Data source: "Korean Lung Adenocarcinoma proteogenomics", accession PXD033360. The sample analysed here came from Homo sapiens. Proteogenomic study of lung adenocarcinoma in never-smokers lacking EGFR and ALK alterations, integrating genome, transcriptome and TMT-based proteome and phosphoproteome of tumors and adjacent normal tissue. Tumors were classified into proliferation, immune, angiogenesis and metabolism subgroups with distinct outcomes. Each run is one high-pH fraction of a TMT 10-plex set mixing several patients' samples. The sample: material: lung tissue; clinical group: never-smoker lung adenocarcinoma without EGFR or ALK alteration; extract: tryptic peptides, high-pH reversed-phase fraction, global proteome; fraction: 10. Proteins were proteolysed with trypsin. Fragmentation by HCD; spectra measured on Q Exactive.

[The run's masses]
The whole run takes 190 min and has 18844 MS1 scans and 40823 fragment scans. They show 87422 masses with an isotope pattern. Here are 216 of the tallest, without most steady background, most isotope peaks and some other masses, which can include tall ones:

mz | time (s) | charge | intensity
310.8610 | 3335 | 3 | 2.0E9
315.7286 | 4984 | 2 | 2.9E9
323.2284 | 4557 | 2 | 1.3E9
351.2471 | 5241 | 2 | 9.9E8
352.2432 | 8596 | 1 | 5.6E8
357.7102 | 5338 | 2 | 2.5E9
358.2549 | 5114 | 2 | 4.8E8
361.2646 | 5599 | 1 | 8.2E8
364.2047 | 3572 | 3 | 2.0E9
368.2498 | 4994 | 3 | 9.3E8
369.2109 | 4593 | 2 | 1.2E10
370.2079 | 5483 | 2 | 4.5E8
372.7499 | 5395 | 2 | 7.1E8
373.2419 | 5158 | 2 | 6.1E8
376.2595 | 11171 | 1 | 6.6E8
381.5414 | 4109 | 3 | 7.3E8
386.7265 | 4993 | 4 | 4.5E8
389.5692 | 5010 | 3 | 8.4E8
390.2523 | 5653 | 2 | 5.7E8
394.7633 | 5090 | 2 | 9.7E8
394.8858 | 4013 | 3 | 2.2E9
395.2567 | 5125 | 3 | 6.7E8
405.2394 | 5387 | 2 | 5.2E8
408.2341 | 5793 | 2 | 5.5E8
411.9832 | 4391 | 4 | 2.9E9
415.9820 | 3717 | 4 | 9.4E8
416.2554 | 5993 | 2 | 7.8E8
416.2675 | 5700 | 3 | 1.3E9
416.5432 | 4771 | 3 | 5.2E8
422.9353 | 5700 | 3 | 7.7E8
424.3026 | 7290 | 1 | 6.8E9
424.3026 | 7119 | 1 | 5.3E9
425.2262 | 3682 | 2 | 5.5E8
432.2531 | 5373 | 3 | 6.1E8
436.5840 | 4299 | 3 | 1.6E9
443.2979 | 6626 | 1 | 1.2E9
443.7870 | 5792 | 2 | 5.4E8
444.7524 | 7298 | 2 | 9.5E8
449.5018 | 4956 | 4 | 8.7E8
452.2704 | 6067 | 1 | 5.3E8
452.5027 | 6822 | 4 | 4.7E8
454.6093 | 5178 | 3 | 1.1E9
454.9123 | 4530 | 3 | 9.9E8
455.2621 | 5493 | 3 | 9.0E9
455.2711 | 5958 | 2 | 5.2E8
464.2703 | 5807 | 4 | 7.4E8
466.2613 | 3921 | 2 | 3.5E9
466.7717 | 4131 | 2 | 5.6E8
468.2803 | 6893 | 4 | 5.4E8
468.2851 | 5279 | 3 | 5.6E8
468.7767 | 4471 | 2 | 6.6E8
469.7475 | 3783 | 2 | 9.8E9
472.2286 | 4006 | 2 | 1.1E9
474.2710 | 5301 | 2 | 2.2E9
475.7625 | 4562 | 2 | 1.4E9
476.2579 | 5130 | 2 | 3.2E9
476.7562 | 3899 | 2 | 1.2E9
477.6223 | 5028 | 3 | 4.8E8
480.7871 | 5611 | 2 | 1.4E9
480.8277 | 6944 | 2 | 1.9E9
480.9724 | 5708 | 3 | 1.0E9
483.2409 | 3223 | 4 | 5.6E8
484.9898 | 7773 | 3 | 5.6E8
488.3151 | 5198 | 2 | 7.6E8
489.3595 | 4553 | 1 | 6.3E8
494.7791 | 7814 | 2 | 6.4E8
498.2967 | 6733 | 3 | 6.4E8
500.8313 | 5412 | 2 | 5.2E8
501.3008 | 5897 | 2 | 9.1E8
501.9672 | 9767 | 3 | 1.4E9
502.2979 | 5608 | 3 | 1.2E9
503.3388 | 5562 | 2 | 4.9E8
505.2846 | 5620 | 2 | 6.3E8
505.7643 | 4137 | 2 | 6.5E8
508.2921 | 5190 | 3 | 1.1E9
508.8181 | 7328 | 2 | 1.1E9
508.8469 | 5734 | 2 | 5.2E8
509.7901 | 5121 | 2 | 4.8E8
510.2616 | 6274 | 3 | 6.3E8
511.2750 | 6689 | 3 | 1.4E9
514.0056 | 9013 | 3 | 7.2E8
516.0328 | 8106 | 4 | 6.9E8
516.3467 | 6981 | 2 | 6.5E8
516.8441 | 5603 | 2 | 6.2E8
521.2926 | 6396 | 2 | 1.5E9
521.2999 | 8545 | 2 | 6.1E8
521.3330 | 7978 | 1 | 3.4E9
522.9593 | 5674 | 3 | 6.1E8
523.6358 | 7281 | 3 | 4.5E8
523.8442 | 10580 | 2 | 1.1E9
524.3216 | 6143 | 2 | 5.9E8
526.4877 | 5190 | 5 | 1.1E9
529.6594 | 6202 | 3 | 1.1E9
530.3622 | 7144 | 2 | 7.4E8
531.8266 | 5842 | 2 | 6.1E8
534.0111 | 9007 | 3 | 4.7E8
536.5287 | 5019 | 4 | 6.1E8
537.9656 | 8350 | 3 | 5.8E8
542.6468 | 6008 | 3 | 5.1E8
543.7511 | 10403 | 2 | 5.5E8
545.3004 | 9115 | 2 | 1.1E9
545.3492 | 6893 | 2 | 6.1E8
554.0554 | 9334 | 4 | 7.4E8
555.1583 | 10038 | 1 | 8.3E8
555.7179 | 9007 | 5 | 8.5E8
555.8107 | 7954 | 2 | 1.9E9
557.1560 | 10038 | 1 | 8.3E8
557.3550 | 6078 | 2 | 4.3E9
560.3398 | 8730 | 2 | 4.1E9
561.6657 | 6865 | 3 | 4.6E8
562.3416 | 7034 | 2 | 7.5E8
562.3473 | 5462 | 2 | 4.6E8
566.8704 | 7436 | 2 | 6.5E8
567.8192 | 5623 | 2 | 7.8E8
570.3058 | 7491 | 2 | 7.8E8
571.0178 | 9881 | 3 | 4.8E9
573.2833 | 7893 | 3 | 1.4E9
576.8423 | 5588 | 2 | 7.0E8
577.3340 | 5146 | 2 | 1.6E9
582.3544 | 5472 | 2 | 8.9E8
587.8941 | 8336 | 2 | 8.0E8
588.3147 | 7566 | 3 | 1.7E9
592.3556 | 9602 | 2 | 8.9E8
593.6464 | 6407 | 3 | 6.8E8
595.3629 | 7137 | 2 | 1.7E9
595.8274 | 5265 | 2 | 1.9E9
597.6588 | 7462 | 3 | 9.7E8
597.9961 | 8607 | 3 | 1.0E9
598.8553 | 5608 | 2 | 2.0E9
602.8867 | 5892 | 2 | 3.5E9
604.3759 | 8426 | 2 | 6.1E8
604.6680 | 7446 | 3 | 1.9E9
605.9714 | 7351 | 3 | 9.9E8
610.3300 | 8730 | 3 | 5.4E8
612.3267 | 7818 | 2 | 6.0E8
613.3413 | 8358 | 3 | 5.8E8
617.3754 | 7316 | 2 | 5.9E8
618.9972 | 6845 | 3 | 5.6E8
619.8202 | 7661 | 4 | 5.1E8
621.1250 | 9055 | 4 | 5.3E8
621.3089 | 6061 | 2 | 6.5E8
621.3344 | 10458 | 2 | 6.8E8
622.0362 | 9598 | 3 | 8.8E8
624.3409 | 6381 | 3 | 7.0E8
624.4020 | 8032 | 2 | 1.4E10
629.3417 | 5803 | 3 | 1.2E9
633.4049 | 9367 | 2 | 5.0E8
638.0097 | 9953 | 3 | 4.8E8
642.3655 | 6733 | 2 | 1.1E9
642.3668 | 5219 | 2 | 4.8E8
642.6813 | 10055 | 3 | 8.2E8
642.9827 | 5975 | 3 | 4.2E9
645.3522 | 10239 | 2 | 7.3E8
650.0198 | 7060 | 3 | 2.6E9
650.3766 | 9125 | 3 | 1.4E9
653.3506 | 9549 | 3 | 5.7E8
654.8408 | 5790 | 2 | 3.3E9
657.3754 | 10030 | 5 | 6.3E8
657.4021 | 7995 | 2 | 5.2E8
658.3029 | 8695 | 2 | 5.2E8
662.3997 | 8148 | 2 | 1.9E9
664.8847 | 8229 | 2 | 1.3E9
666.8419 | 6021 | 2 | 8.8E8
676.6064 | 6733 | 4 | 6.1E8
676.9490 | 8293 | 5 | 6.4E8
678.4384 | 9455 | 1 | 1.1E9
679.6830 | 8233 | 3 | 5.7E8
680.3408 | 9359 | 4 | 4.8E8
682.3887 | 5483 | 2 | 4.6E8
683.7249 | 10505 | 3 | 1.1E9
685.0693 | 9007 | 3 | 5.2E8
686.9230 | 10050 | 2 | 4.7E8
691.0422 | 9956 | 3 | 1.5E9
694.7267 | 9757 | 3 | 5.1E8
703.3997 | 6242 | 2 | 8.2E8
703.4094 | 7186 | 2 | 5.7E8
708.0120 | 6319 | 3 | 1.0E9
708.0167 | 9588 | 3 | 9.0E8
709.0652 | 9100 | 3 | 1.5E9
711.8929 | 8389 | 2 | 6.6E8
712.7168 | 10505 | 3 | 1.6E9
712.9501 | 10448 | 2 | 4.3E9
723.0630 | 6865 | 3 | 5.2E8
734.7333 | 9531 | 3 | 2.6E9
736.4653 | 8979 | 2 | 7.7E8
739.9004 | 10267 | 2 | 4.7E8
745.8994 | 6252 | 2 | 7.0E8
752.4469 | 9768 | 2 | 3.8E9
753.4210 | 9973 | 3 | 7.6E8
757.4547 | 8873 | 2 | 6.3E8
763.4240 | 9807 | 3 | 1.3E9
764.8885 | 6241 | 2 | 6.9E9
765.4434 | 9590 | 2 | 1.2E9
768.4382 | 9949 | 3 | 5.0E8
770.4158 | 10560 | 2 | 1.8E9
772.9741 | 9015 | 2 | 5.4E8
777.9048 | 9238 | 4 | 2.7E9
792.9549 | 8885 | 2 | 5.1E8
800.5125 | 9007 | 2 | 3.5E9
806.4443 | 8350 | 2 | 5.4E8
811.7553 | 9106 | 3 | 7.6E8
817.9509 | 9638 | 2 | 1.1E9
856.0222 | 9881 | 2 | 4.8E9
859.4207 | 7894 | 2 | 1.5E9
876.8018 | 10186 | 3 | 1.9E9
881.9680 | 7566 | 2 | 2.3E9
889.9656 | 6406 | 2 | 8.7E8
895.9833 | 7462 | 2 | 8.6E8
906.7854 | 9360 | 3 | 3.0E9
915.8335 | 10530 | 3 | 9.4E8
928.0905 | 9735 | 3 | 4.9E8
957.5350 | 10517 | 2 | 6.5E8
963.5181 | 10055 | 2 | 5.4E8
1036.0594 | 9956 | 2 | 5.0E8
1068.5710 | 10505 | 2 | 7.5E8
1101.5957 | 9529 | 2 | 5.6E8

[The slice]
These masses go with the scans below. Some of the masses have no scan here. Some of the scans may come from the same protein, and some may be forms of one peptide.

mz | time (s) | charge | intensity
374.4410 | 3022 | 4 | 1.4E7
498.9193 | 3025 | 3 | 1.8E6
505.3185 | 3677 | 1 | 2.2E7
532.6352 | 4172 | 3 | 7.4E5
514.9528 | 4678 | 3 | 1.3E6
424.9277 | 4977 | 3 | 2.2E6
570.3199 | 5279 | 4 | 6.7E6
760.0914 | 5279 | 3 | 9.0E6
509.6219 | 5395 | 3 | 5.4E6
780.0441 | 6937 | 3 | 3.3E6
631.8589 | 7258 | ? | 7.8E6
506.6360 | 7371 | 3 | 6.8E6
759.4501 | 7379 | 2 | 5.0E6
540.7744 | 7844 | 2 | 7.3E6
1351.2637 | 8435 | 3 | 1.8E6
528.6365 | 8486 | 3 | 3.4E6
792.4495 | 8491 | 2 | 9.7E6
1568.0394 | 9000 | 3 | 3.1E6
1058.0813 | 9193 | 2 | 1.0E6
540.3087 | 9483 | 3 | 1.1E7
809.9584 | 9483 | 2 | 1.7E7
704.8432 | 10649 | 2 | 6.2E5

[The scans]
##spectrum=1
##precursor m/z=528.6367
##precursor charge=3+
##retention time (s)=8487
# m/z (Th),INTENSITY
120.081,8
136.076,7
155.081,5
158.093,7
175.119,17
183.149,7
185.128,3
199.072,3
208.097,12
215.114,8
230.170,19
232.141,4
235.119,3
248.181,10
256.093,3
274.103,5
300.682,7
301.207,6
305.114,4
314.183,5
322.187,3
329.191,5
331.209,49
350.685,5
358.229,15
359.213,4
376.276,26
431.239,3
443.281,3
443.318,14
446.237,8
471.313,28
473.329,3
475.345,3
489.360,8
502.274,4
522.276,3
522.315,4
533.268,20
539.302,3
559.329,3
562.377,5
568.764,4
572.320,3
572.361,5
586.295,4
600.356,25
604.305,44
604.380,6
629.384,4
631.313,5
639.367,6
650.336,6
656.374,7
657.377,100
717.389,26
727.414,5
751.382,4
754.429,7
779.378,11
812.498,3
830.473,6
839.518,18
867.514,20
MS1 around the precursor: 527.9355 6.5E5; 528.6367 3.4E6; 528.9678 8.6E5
Best candidate: (tmt)-AGIEGPLLASDVGR - near certain
From: Protein SON (SON, P18583)
Peak labels: y1 at 175.119, y2 at 232.141, y3 at 331.209, y4 at 446.237, y5 at 533.268, y6 at 604.305, y7 at 717.389, y8 at 830.473, b1 at 301.207, b2 at 358.229, b3 at 471.313, b4 at 600.356, b5 at 657.377, b6 at 754.429, b7 at 867.514, y1-NH3 at 158.093, y2-NH3 at 215.114, y3-NH3 at 314.183, y6-H2O at 586.295, y7-NH3^2 at 350.685, b5-H2O at 639.367, a3 at 443.318, a4 at 572.361, a5 at 629.384, a7 at 839.518, internal GP at 155.081, internal LA at 185.128, internal ASD-H2O at 256.093, internal ASD at 274.103, tag ion at 230.170

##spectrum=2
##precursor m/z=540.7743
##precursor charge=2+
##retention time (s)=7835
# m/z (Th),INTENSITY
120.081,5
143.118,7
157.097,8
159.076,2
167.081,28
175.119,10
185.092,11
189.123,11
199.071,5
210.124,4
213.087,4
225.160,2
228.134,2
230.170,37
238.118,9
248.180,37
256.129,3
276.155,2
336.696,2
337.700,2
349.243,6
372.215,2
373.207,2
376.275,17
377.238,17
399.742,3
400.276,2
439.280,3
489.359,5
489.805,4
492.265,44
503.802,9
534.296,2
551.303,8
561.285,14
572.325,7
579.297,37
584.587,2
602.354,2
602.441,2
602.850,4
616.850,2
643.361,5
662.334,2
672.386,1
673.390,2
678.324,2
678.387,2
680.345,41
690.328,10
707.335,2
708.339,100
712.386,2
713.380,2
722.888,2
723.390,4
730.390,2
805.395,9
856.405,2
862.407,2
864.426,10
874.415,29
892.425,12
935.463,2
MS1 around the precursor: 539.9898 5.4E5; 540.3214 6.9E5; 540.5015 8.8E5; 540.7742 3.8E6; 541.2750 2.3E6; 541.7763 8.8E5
Best candidate: (tmt)-FDSEPSAV - near certain
From: Protein SON (SON, P18583)
Peak labels: y2 at 189.123, y3 at 276.155, y4 at 373.207, b1 at 377.238, b2 at 492.265, b3 at 579.297, b4 at 708.339, b5 at 805.395, b6 at 892.425, b3-H2O at 561.285, b4-H2O at 690.328, b6-H2O at 874.415, a1 at 349.243, a3 at 551.303, a4 at 680.345, a6 at 864.426, internal PS-CO at 157.097, internal SA at 159.076, internal PS-H2O at 167.081, internal PS at 185.092, internal PSA-H2O at 238.118, internal PSA at 256.129, immonium F at 120.081, tag ion at 230.170

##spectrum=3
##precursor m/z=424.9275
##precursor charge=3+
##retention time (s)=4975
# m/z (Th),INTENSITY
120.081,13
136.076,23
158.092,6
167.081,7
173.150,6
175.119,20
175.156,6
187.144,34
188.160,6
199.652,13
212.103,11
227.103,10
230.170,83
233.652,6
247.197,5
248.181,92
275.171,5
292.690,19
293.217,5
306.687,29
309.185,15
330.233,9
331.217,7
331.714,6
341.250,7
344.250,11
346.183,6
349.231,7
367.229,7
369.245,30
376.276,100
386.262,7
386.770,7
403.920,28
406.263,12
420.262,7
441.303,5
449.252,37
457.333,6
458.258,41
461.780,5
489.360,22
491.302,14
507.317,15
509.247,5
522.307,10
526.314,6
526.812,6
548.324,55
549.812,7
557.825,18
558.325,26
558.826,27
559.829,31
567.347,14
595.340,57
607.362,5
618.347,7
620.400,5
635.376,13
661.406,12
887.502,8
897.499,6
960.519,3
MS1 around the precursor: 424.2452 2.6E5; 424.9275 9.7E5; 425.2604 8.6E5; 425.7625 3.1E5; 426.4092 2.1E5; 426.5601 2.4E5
Best candidate: (tmt)-RPEIGDK(tmt) - very likely
From: DNA-directed RNA polymerase III subunit RPC2 (POLR3B, Q9NW08)
Peak labels: y1 at 376.276, y2 at 491.302, y3 at 548.324, y4 at 661.406, y6 at 887.502, b3^2 at 306.687, b6 at 897.499, b6^2 at 449.252, b2-NH3^2 at 233.652, b3-NH3 at 595.340, tag ion at 230.170

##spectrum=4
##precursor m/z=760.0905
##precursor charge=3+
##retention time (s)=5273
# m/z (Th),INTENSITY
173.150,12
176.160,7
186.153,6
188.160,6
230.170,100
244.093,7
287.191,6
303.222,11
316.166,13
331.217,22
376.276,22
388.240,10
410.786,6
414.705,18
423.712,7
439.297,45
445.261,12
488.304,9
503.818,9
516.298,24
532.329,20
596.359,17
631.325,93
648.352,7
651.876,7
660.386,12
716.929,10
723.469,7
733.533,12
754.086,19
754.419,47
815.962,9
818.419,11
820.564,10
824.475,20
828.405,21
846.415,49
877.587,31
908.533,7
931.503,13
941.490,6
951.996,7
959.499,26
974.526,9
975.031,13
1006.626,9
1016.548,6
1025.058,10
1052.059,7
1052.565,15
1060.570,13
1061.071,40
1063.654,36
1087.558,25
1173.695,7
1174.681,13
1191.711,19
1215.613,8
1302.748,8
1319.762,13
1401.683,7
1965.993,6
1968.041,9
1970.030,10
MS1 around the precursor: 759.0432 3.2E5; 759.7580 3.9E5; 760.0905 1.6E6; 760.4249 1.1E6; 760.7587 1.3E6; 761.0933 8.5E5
Best candidate: (tmt)-TGGADQSLQQGEGSK(tmt)K(tmt) - near certain
From: Signal recognition particle 19 kDa protein (SRP19, P09132)
Peak labels: y1 at 376.276, y2 at 733.533, y3 at 820.564, y3^2 at 410.786, y4 at 877.587, y4^2 at 439.297, y5 at 1006.626, y5^2 at 503.818, y6 at 1063.654, y6^2 at 532.329, y7 at 1191.711, y7^2 at 596.359, y8 at 1319.762, y8^2 at 660.386, y9^2 at 716.929, y11^2 at 824.475, y15^2 at 974.526, b1 at 331.217, b2 at 388.240, b3 at 445.261, b4 at 516.298, b5 at 631.325, b7 at 846.415, b8 at 959.499, b9 at 1087.558, b10 at 1215.613, b12 at 1401.683, b15^2 at 951.996, y7-H2O at 1173.695, y7-NH3 at 1174.681, y8-NH3 at 1302.748, y8-NH3^2 at 651.876, y11-NH3^2 at 815.962, b7-H2O at 828.405, b8-H2O at 941.490, a1 at 303.222, a4 at 488.304, a7 at 818.419, a8 at 931.503, precursor-H2O^3 at 754.086, precursor-NH3^3 at 754.419, internal DQ at 244.093, tag ion at 230.170, y15^2 M+1 at 975.031

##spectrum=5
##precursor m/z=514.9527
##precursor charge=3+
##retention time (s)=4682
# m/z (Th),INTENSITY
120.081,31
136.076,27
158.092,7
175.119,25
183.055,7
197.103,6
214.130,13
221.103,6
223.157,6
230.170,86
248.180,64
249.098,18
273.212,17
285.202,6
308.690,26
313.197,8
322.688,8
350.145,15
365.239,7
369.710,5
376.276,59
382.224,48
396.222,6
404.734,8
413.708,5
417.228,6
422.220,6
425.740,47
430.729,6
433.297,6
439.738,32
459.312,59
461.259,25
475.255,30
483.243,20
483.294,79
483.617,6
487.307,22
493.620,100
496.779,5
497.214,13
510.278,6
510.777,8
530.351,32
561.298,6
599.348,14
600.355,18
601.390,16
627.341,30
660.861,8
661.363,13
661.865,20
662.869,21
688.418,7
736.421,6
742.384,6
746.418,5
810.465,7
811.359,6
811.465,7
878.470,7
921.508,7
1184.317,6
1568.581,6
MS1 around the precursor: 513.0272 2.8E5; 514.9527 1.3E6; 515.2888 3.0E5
Best candidate: (tmt)-RSGNFSAAM(ox)K(tmt) - near certain
From: Protein SON (SON, P18583)
Peak labels: y1 at 376.276, b4^2 at 322.688, b5^2 at 396.222, b6 at 878.470, b6^2 at 439.738, b7^2 at 475.255, b8^2 at 510.777, y2-CH4SO at 459.312, y3-CH4SO at 530.351, y4-CH4SO at 601.390, y5-CH4SO at 688.418, b4-NH3 at 627.341, b6-H2O^2 at 430.729, precursor-CH4SO^3 at 493.620, immonium F at 120.081, tag ion at 230.170

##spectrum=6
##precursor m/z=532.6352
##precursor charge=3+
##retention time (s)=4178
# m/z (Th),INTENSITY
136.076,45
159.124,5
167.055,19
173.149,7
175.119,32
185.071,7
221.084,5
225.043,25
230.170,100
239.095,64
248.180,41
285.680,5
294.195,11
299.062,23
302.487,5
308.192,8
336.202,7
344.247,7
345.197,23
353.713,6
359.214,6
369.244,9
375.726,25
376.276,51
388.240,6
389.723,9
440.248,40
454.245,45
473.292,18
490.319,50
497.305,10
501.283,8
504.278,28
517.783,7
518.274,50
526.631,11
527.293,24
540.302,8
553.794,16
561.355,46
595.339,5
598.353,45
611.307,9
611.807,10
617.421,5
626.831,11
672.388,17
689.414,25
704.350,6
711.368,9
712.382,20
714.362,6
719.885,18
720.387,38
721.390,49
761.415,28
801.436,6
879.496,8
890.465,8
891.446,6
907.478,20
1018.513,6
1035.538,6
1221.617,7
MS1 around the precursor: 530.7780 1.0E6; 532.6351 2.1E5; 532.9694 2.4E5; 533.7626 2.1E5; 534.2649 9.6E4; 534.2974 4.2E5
Best candidate: (tmt)-RQTYEQANK(tmt) - near certain
From: Disks large homolog 3 (DLG3, Q92796)
Peak labels: y1 at 376.276, y2 at 490.319, y3 at 561.355, y4 at 689.414, b3^2 at 308.192, b4^2 at 389.723, b5 at 907.478, b5^2 at 454.245, b6 at 1035.538, b6^2 at 518.274, b7^2 at 553.794, y2-NH3 at 473.292, y4-NH3 at 672.388, y5-NH3 at 801.436, b2-NH3 at 497.305, b3-NH3 at 598.353, b4-NH3 at 761.415, b6-NH3 at 1018.513, precursor-H2O^3 at 526.631, immonium Y at 136.076, tag ion at 230.170

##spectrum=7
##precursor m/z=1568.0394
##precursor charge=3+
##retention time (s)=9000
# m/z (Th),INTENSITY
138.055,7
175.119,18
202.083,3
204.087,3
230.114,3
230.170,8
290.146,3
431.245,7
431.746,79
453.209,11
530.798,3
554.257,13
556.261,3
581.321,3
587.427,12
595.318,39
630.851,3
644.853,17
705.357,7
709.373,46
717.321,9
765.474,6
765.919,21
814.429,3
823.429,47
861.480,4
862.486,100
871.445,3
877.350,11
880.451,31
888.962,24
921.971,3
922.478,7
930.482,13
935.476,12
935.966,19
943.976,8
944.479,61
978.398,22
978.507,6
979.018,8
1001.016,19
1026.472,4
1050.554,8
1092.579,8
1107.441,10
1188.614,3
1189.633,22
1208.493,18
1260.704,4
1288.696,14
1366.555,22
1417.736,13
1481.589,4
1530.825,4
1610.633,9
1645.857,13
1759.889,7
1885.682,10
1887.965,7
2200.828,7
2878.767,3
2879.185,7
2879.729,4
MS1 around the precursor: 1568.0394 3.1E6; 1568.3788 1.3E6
Best candidate: (tmt)-K(tmt)C(cam)DPTEVELDNQIVTATQSN(deam)IC(cam)DEDSATETC(cam)YTYDR with an M+1 precursor - likely; (tmt)-K(tmt)C(cam)DPTEVELDNQIVTATQ(deam)SNIC(cam)DEDSATETC(cam)YTYDR with an M+1 precursor - long shot
From: Immunoglobulin J chain (JCHAIN, P01591)
Peak labels (first sequence): y1 at 175.119, y2 at 290.146, y3 at 453.209, y4 at 554.257, y5 at 717.321, y6 at 877.350, y7 at 978.398, y8 at 1107.441, y9 at 1208.493, y11 at 1366.555, y12 at 1481.589, y13 at 1610.633, y15 at 1885.682, y18 at 2200.828, b1 at 587.427, b3 at 862.486, b3^2 at 431.746, b5^2 at 530.798, b6 at 1189.633, b6^2 at 595.318, b7 at 1288.696, b7^2 at 644.853, b8 at 1417.736, b8^2 at 709.373, b9 at 1530.825, b9^2 at 765.919, b10 at 1645.857, b10^2 at 823.429, b11 at 1759.889, b11^2 at 880.451, b12 at 1887.965, b12^2 at 944.479, b13^2 at 1001.016, b14^2 at 1050.554, b10-H2O^2 at 814.429, b11-H2O^2 at 871.445, b12-H2O^2 at 935.476, b12-NH3^2 at 935.966, a7 at 1260.704, internal TQ at 230.114, internal PTEVE at 556.261, tag ion at 230.170

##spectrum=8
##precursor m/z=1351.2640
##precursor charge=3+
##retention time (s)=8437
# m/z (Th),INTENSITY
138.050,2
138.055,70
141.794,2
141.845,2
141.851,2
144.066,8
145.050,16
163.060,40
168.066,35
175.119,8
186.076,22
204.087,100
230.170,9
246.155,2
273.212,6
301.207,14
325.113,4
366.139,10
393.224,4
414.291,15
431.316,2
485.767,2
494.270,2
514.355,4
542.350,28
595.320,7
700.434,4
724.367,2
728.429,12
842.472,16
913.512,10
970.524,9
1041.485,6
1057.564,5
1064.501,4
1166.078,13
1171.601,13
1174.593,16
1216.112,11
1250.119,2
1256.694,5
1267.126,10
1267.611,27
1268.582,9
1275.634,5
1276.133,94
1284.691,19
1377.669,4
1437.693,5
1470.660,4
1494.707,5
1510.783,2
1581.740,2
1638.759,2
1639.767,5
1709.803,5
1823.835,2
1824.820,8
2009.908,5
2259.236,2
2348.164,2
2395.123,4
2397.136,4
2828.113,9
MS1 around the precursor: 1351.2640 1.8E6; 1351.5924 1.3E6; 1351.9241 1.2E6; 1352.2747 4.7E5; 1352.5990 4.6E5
Best candidate: (tmt)-ALQWNAGSGGLPEN(HexNAc2Hex8)ETTFAR with an M+1 precursor - very likely
From: Arylsulfatase D (ARSD, P51689)
Peak labels: y1 at 175.119, y2 at 246.155, y3 at 393.224, y4 at 494.270, y5 at 595.320, y6 at 724.367, y9 at 1064.501, b1 at 301.207, b2 at 414.291, b3 at 542.350, b4 at 728.429, b5 at 842.472, b6 at 913.512, b7 at 970.524, b8 at 1057.564, b10 at 1171.601, b11 at 1284.691, b13 at 1510.783, a1 at 273.212, a3 at 514.355, a4 at 700.434, a11 at 1256.694, ox HexNAc fragment at 138.055, ox HexNAc fragment at 144.066, ox HexNAc-2H2O at 168.066, ox HexNAc-H2O at 186.076, ox HexNAc at 204.087, ox HexHexNAc at 366.139, Y0^2 at 1174.593, Y1^2 at 1276.133, Y2^2 at 1377.669, Y0 at 2348.164, tag ion at 230.170

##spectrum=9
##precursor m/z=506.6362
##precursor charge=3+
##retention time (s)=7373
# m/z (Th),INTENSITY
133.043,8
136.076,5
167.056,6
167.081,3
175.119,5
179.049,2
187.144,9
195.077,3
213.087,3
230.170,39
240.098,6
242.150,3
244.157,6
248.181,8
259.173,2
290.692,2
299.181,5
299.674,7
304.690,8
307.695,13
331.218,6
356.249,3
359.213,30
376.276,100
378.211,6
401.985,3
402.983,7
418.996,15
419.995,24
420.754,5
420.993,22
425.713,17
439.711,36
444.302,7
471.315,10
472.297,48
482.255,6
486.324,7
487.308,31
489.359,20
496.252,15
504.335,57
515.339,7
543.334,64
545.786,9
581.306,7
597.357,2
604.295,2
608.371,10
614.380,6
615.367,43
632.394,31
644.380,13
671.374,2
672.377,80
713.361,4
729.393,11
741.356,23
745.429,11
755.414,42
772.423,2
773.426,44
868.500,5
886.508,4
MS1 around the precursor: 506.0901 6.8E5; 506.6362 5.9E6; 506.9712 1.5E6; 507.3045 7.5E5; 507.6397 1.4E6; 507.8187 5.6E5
Best candidate: (tmt)-ELAETLQQK(tmt) - near certain
From: Putative peptidyl-tRNA hydrolase PTRHD1 (PTRHD1, Q6GMV3)
Peak labels: y1 at 376.276, y2 at 504.335, y3 at 632.394, b1 at 359.213, b2 at 472.297, b3 at 543.334, b4 at 672.377, b5 at 773.426, b6 at 886.508, y2-H2O at 486.324, y2-NH3 at 487.308, y2-NH3^2 at 244.157, y3-H2O at 614.380, y3-NH3 at 615.367, b5-H2O at 755.414, b6-H2O at 868.500, a1 at 331.218, a2 at 444.302, a3 at 515.339, a4 at 644.380, a5 at 745.429, internal LQ at 242.150, tag ion at 230.170

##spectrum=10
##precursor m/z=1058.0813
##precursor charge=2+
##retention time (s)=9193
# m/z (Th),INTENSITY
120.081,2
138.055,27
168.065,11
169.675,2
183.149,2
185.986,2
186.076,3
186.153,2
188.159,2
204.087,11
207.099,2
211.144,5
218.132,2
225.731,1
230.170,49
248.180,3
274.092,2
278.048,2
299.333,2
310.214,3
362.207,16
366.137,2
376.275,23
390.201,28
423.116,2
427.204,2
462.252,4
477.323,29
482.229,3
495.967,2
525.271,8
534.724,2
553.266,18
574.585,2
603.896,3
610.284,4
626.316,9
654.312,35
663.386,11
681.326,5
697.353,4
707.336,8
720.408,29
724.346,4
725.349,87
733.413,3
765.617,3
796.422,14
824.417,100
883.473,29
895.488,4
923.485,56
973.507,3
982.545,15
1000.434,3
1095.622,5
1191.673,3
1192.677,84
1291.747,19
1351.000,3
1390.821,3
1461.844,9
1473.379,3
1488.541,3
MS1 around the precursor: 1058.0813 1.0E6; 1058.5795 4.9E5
Best candidate: (tmt)-C(cam)YTAVVPLVYGGETK(tmt) - near certain
From: Immunoglobulin J chain (JCHAIN, P01591)
Peak labels: y1 at 376.275, y2 at 477.323, y4 at 663.386, y5 at 720.408, y6 at 883.473, y7 at 982.545, y8 at 1095.622, y9 at 1192.677, y10 at 1291.747, y11 at 1390.821, y12 at 1461.844, b1 at 390.201, b2 at 553.266, b3 at 654.312, b4 at 725.349, b5 at 824.417, b6 at 923.485, b4-H2O at 707.336, a1 at 362.207, a2 at 525.271, a3 at 626.316, a4 at 697.353, a5 at 796.422, a6 at 895.488, internal PL-CO at 183.149, internal PL at 211.144, internal VPL at 310.214, tag ion at 230.170

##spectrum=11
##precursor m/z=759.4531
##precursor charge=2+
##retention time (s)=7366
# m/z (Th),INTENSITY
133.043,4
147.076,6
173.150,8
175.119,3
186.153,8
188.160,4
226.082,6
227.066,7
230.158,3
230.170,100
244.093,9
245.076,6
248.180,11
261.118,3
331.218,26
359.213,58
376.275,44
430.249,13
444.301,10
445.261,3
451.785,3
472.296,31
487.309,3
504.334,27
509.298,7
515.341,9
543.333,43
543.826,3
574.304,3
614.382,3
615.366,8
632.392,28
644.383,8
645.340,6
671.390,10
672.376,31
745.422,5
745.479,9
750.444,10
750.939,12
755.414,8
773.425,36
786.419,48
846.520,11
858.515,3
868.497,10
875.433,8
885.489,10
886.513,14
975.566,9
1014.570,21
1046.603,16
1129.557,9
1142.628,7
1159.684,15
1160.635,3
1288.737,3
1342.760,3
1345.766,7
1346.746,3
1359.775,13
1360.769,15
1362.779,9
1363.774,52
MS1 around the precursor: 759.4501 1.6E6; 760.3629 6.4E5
Same neutral mass as scan 9, in a different charge state and at about the same time. Shared peaks include scan 9's b2, b3, b4, b5, b6, y1, y2 and y3.
Best candidate: (tmt)-ELAETLQQK(tmt) - near certain
From: Putative peptidyl-tRNA hydrolase PTRHD1 (PTRHD1, Q6GMV3)
Peak labels: y1 at 376.275, y2 at 504.334, y3 at 632.392, y4 at 745.479, y5 at 846.520, y6 at 975.566, y7 at 1046.603, y8 at 1159.684, b1 at 359.213, b2 at 472.296, b3 at 543.333, b4 at 672.376, b5 at 773.425, b6 at 886.513, b7 at 1014.570, b8 at 1142.628, y2-NH3 at 487.309, y3-H2O at 614.382, y3-NH3 at 615.366, b5-H2O at 755.414, b6-H2O at 868.497, a1 at 331.218, a2 at 444.301, a3 at 515.341, a4 at 644.383, a6 at 858.515, precursor-H2O^2 at 750.444, precursor-NH3^2 at 750.939, tag ion at 230.170

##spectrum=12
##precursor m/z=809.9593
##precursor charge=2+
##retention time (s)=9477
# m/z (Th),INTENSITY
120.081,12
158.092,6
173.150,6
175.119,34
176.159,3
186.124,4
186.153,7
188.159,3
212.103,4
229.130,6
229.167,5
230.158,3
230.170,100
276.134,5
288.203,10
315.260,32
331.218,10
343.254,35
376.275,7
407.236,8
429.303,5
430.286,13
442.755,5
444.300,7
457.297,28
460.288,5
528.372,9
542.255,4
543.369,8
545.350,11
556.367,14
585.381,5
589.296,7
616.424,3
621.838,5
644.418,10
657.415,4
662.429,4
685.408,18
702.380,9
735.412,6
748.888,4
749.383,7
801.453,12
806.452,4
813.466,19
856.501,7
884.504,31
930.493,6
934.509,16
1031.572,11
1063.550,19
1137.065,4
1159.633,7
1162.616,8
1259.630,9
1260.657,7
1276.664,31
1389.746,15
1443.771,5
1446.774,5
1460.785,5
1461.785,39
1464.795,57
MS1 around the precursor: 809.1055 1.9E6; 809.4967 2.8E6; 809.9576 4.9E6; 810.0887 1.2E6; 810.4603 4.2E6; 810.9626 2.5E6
Best candidate: (tmt)-INVEQAFQTIAR - near certain
From: Ras-related protein Rab-7a (RAB7A, P51149)
Peak labels: y1 at 175.119, y4 at 460.288, y6 at 735.412, y7 at 806.452, y8 at 934.509, y9 at 1063.550, y10 at 1162.616, y11 at 1276.664, b1 at 343.254, b2 at 457.297, b3 at 556.367, b4 at 685.408, b5 at 813.466, b6 at 884.504, b7 at 1031.572, b8 at 1159.633, y1-NH3 at 158.092, y2-NH3 at 229.130, y11-NH3 at 1259.630, a1 at 315.260, a2 at 429.303, a3 at 528.372, a4 at 657.415, precursor-NH3^2 at 801.453, internal FQ at 276.134, immonium F at 120.081, tag ion at 230.170

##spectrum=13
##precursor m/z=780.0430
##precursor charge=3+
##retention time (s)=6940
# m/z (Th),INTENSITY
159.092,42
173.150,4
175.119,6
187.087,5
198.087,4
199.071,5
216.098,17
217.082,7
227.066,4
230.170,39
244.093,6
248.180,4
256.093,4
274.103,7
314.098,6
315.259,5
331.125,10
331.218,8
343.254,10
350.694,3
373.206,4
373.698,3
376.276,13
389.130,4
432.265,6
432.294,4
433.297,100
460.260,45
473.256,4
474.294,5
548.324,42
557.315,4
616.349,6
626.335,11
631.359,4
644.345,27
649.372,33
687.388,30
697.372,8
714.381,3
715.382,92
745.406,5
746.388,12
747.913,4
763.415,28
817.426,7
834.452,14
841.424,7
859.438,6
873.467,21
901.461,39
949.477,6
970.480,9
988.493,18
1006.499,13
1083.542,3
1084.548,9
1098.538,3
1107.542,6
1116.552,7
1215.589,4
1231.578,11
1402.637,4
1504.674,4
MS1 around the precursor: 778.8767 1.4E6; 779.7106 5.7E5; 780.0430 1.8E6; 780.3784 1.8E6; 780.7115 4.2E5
Best candidate: (tmt)-TEPSAWSQDTGDANTN(deam)GK(tmt) - near certain
From: Protein LYRIC (MTDH, Q86UE4)
Peak labels: y1 at 376.276, y2 at 433.297, y3 at 548.324, y4 at 649.372, y5 at 763.415, y6 at 834.452, y7 at 949.477, y8 at 1006.499, y9 at 1107.542, b1 at 331.218, b2 at 460.260, b3 at 557.315, b4 at 644.345, b5 at 715.382, b6 at 901.461, b7 at 988.493, b8 at 1116.552, b9 at 1231.578, b12 at 1504.674, y4-H2O at 631.359, y5-H2O at 745.406, y5-NH3 at 746.388, y5-H2O^2 at 373.206, y5-NH3^2 at 373.698, y6-NH3 at 817.426, b4-H2O at 626.335, b5-H2O at 697.372, b7-H2O at 970.480, b8-H2O at 1098.538, a2 at 432.265, a4 at 616.349, a5 at 687.388, a6 at 873.467, internal SQ-H2O at 198.087, internal DT-H2O at 199.071, internal SQ at 216.098, internal DT at 217.082, internal QD at 244.093, internal DTG-H2O at 256.093, internal DTG at 274.103, internal SQD at 331.125, internal DTGD at 389.130, immonium W at 159.092, tag ion at 230.170

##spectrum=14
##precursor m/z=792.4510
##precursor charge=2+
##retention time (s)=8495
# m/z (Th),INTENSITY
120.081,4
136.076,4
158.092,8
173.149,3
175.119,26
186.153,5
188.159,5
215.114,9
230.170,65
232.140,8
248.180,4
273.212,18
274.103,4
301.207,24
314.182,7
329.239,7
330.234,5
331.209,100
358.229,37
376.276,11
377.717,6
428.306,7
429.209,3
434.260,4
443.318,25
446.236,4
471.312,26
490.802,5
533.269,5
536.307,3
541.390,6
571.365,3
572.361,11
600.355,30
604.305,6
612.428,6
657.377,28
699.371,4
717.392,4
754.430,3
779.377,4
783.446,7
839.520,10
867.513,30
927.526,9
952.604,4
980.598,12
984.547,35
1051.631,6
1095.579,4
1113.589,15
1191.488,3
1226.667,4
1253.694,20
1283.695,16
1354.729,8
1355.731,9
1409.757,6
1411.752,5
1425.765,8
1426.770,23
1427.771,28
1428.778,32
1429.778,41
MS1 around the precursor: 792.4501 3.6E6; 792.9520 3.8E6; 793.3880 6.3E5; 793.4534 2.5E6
The same neutral mass as scan 1, in a different charge state and at about the same time. Recurring here: that scan's b7, y1, y2, y3, y4, y5, y6 and y7.
Best candidate: (tmt)-AGIEGPLLASDVGR - near certain
From: Protein SON (SON, P18583)
Peak labels: y1 at 175.119, y2 at 232.140, y3 at 331.209, y4 at 446.236, y5 at 533.269, y6 at 604.305, y7 at 717.392, y9 at 927.526, y10 at 984.547, y11 at 1113.589, y12 at 1226.667, y13 at 1283.695, b1 at 301.207, b2 at 358.229, b3 at 471.312, b4 at 600.355, b5 at 657.377, b6 at 754.430, b7 at 867.513, b8 at 980.598, b9 at 1051.631, b11 at 1253.694, y1-NH3 at 158.092, y2-NH3 at 215.114, y3-NH3 at 314.182, y4-NH3 at 429.209, y11-H2O at 1095.579, a1 at 273.212, a2 at 330.234, a3 at 443.318, a4 at 572.361, a7 at 839.520, a8 at 952.604, precursor-H2O^2 at 783.446, internal ASD at 274.103, tag ion at 230.170

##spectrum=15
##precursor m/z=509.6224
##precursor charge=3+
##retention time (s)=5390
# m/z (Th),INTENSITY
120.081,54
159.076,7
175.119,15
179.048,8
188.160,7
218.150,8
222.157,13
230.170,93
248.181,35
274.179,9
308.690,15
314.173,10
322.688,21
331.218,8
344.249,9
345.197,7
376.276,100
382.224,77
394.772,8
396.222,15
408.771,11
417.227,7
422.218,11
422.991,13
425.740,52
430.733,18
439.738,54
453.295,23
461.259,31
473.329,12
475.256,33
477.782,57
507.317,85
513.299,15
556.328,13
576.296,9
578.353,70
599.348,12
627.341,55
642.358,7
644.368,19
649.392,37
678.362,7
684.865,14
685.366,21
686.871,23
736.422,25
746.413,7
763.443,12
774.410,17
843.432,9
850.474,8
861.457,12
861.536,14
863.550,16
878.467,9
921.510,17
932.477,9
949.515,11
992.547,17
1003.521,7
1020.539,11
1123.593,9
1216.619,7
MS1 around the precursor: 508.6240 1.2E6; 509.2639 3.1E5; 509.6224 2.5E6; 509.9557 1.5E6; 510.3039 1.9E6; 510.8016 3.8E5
Compared with scan 5, the neutral mass is about 15.99 Da lighter. The peaks in common include scan 5's b4^2, b5^2, b6, b6^2, b7^2 and y1.
Best candidate: (tmt)-RSGNFSAAMK(tmt) - near certain
From: Protein SON (SON, P18583)
Peak labels: y1 at 376.276, y2 at 507.317, y3 at 578.353, y4 at 649.392, y5 at 736.422, b4 at 644.368, b4^2 at 322.688, b5^2 at 396.222, b6 at 878.467, b6^2 at 439.738, b7^2 at 475.256, b8 at 1020.539, b9^2 at 576.296, b3-NH3 at 513.299, b4-NH3 at 627.341, b4-NH3^2 at 314.173, b5-NH3 at 774.410, b6-H2O^2 at 430.733, b7-NH3 at 932.477, b8-NH3 at 1003.521, a6 at 850.474, a8 at 992.547, internal SA at 159.076, immonium F at 120.081, tag ion at 230.170

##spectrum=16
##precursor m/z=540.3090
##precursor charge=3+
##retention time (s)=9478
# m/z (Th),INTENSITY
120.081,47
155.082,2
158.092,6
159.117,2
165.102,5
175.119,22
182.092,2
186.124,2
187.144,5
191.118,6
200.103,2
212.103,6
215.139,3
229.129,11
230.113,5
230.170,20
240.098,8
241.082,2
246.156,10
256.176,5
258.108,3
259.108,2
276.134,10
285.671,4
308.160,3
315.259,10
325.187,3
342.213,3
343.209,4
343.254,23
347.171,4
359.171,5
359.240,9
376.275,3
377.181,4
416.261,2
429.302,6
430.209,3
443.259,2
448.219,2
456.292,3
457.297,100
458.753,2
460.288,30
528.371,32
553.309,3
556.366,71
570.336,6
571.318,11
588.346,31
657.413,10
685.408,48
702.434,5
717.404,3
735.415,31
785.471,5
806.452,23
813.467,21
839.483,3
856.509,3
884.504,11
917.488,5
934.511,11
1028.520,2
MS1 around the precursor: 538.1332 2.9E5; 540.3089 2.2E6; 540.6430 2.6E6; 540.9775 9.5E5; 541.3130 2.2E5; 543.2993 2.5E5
The same neutral mass as scan 12, at another charge and at about the same time. The peaks in common include scan 12's b4, b5, b6, y1, y4, y6, y7 and y8.
Best candidate: (tmt)-INVEQAFQTIAR - near certain
From: Ras-related protein Rab-7a (RAB7A, P51149)
Peak labels: y1 at 175.119, y2 at 246.156, y3 at 359.240, y4 at 460.288, y5 at 588.346, y6 at 735.415, y7 at 806.452, y8 at 934.511, b1 at 343.254, b2 at 457.297, b3 at 556.366, b4 at 685.408, b5 at 813.467, b6 at 884.504, y1-NH3 at 158.092, y2-NH3 at 229.129, y3-NH3 at 342.213, y4-NH3 at 443.259, y5-H2O at 570.336, y5-NH3 at 571.318, y5-H2O^2 at 285.671, y6-H2O at 717.404, y8-NH3 at 917.488, y8-H2O^2 at 458.753, a1 at 315.259, a2 at 429.302, a3 at 528.371, a4 at 657.413, a5 at 785.471, a6 at 856.509, internal TI-CO at 187.144, internal QA at 200.103, internal QT-H2O at 212.103, internal TI at 215.139, internal QT at 230.113, internal EQ-H2O at 240.098, internal EQ at 258.108, internal FQ at 276.134, internal QAF at 347.171, internal FQT-H2O at 359.171, internal FQT at 377.181, internal AFQT at 448.219, immonium F at 120.081, tag ion at 230.170

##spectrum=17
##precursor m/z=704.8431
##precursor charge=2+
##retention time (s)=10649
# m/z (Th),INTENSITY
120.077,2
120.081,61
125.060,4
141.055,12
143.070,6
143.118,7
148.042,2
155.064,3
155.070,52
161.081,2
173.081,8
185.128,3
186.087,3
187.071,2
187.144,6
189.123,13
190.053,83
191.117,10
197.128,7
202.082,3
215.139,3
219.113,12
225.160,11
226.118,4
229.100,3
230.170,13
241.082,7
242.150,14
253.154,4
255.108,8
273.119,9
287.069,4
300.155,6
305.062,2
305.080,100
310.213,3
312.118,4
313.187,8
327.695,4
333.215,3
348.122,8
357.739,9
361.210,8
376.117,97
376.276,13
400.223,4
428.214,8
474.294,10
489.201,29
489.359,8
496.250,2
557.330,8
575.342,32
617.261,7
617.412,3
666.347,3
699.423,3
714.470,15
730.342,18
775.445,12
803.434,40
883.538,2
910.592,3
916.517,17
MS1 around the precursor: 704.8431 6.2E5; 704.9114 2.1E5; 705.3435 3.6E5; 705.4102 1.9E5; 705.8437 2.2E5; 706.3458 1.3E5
Best candidate: unassigned

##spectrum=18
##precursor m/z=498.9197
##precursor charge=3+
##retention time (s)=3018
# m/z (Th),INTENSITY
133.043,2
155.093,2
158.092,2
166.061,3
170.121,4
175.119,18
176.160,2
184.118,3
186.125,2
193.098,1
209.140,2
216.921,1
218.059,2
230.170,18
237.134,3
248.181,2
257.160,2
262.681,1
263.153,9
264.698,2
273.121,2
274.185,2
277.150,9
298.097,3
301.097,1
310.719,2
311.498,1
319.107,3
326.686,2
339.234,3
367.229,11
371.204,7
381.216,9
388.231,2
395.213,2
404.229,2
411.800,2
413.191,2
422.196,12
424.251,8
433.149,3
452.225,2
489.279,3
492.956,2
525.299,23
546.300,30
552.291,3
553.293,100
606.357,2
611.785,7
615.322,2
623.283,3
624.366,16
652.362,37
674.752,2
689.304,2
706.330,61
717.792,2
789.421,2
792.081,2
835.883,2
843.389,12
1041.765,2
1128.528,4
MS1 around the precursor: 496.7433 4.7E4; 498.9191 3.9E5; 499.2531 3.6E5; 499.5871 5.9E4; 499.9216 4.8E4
Best candidate: (tmt)-HGEVHC(cam)GTNVR - near certain
From: Protein-arginine deiminase type-4 (PADI4, Q9UM07)
Peak labels: y1 at 175.119, y2 at 274.185, y3 at 388.231, y4 at 489.279, y5 at 546.300, y6 at 706.330, y7 at 843.389, y7^2 at 422.196, y10 at 1128.528, b1 at 367.229, b1^2 at 184.118, b2 at 424.251, b3 at 553.293, b3^2 at 277.150, b4 at 652.362, b4^2 at 326.686, b5 at 789.421, b5^2 at 395.213, y1-NH3 at 158.092, y2-NH3 at 257.160, y3-NH3 at 371.204, y6-NH3 at 689.304, y7-H2O^2 at 413.191, a1 at 339.234, a3 at 525.299, a4 at 624.366, internal VH-CO at 209.140, internal C(cam)G at 218.059, internal VH at 237.134, internal GTN at 273.121, internal HC(cam) at 298.097, internal C(cam)GT-H2O at 301.097, internal C(cam)GT at 319.107, internal C(cam)GTN at 433.149, immonium C(cam) at 133.043, tag ion at 230.170

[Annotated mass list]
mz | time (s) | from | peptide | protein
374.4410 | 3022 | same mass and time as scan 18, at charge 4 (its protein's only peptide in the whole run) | (tmt)-HGEVHC(cam)GTNVR | PADI4 (rests on one peptide)
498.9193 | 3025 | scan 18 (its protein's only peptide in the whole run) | (tmt)-HGEVHC(cam)GTNVR | PADI4 (rests on one peptide)
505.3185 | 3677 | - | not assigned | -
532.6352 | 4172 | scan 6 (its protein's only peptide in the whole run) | (tmt)-RQTYEQANK(tmt) | DLG3 (rests on one peptide)
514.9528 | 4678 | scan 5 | (tmt)-RSGNFSAAM(ox)K(tmt) | SON
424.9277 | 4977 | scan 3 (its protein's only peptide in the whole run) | (tmt)-RPEIGDK(tmt) | POLR3B (rests on one peptide)
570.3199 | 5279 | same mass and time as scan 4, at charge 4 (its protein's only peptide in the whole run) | (tmt)-TGGADQSLQQGEGSK(tmt)K(tmt) | SRP19 (rests on one peptide)
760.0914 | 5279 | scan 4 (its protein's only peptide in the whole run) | (tmt)-TGGADQSLQQGEGSK(tmt)K(tmt) | SRP19 (rests on one peptide)
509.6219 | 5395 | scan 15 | (tmt)-RSGNFSAAMK(tmt) | SON
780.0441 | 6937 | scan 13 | (tmt)-TEPSAWSQDTGDANTN(deam)GK(tmt) | MTDH
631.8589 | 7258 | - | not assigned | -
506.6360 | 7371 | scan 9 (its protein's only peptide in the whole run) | (tmt)-ELAETLQQK(tmt) | PTRHD1 (rests on one peptide)
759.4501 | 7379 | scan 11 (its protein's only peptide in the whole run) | (tmt)-ELAETLQQK(tmt) | PTRHD1 (rests on one peptide)
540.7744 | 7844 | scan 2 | (tmt)-FDSEPSAV | SON
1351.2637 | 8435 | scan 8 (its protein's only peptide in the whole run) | (tmt)-ALQWNAGSGGLPEN(HexNAc2Hex8)ETTFAR with an M+1 precursor | ARSD (rests on one peptide)
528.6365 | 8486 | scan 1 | (tmt)-AGIEGPLLASDVGR | SON
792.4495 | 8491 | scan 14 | (tmt)-AGIEGPLLASDVGR | SON
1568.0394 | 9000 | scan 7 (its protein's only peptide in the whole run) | (tmt)-K(tmt)C(cam)DPTEVELDNQIVTATQSN(deam)IC(cam)DEDSATETC(cam)YTYDR with an M+1 precursor (uncertain) | JCHAIN (rests on one peptide)
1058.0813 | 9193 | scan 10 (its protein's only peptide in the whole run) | (tmt)-C(cam)YTAVVPLVYGGETK(tmt) | JCHAIN (rests on one peptide)
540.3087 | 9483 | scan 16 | (tmt)-INVEQAFQTIAR | RAB7A
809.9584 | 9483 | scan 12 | (tmt)-INVEQAFQTIAR | RAB7A
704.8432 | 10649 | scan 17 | not assigned | -

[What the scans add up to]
- Scans 1, 2, 5, 14 and 15: 3 peptides of Protein SON (SON, P18583). These scans cover residues 158-165, 1750-1763 and 2356-2365 of its 2426 residues.
- Scans 7 and 10: 2 peptides of Immunoglobulin J chain (JCHAIN, P01591). These scans cover residues 93-128 and 131-145 of its 159 residues.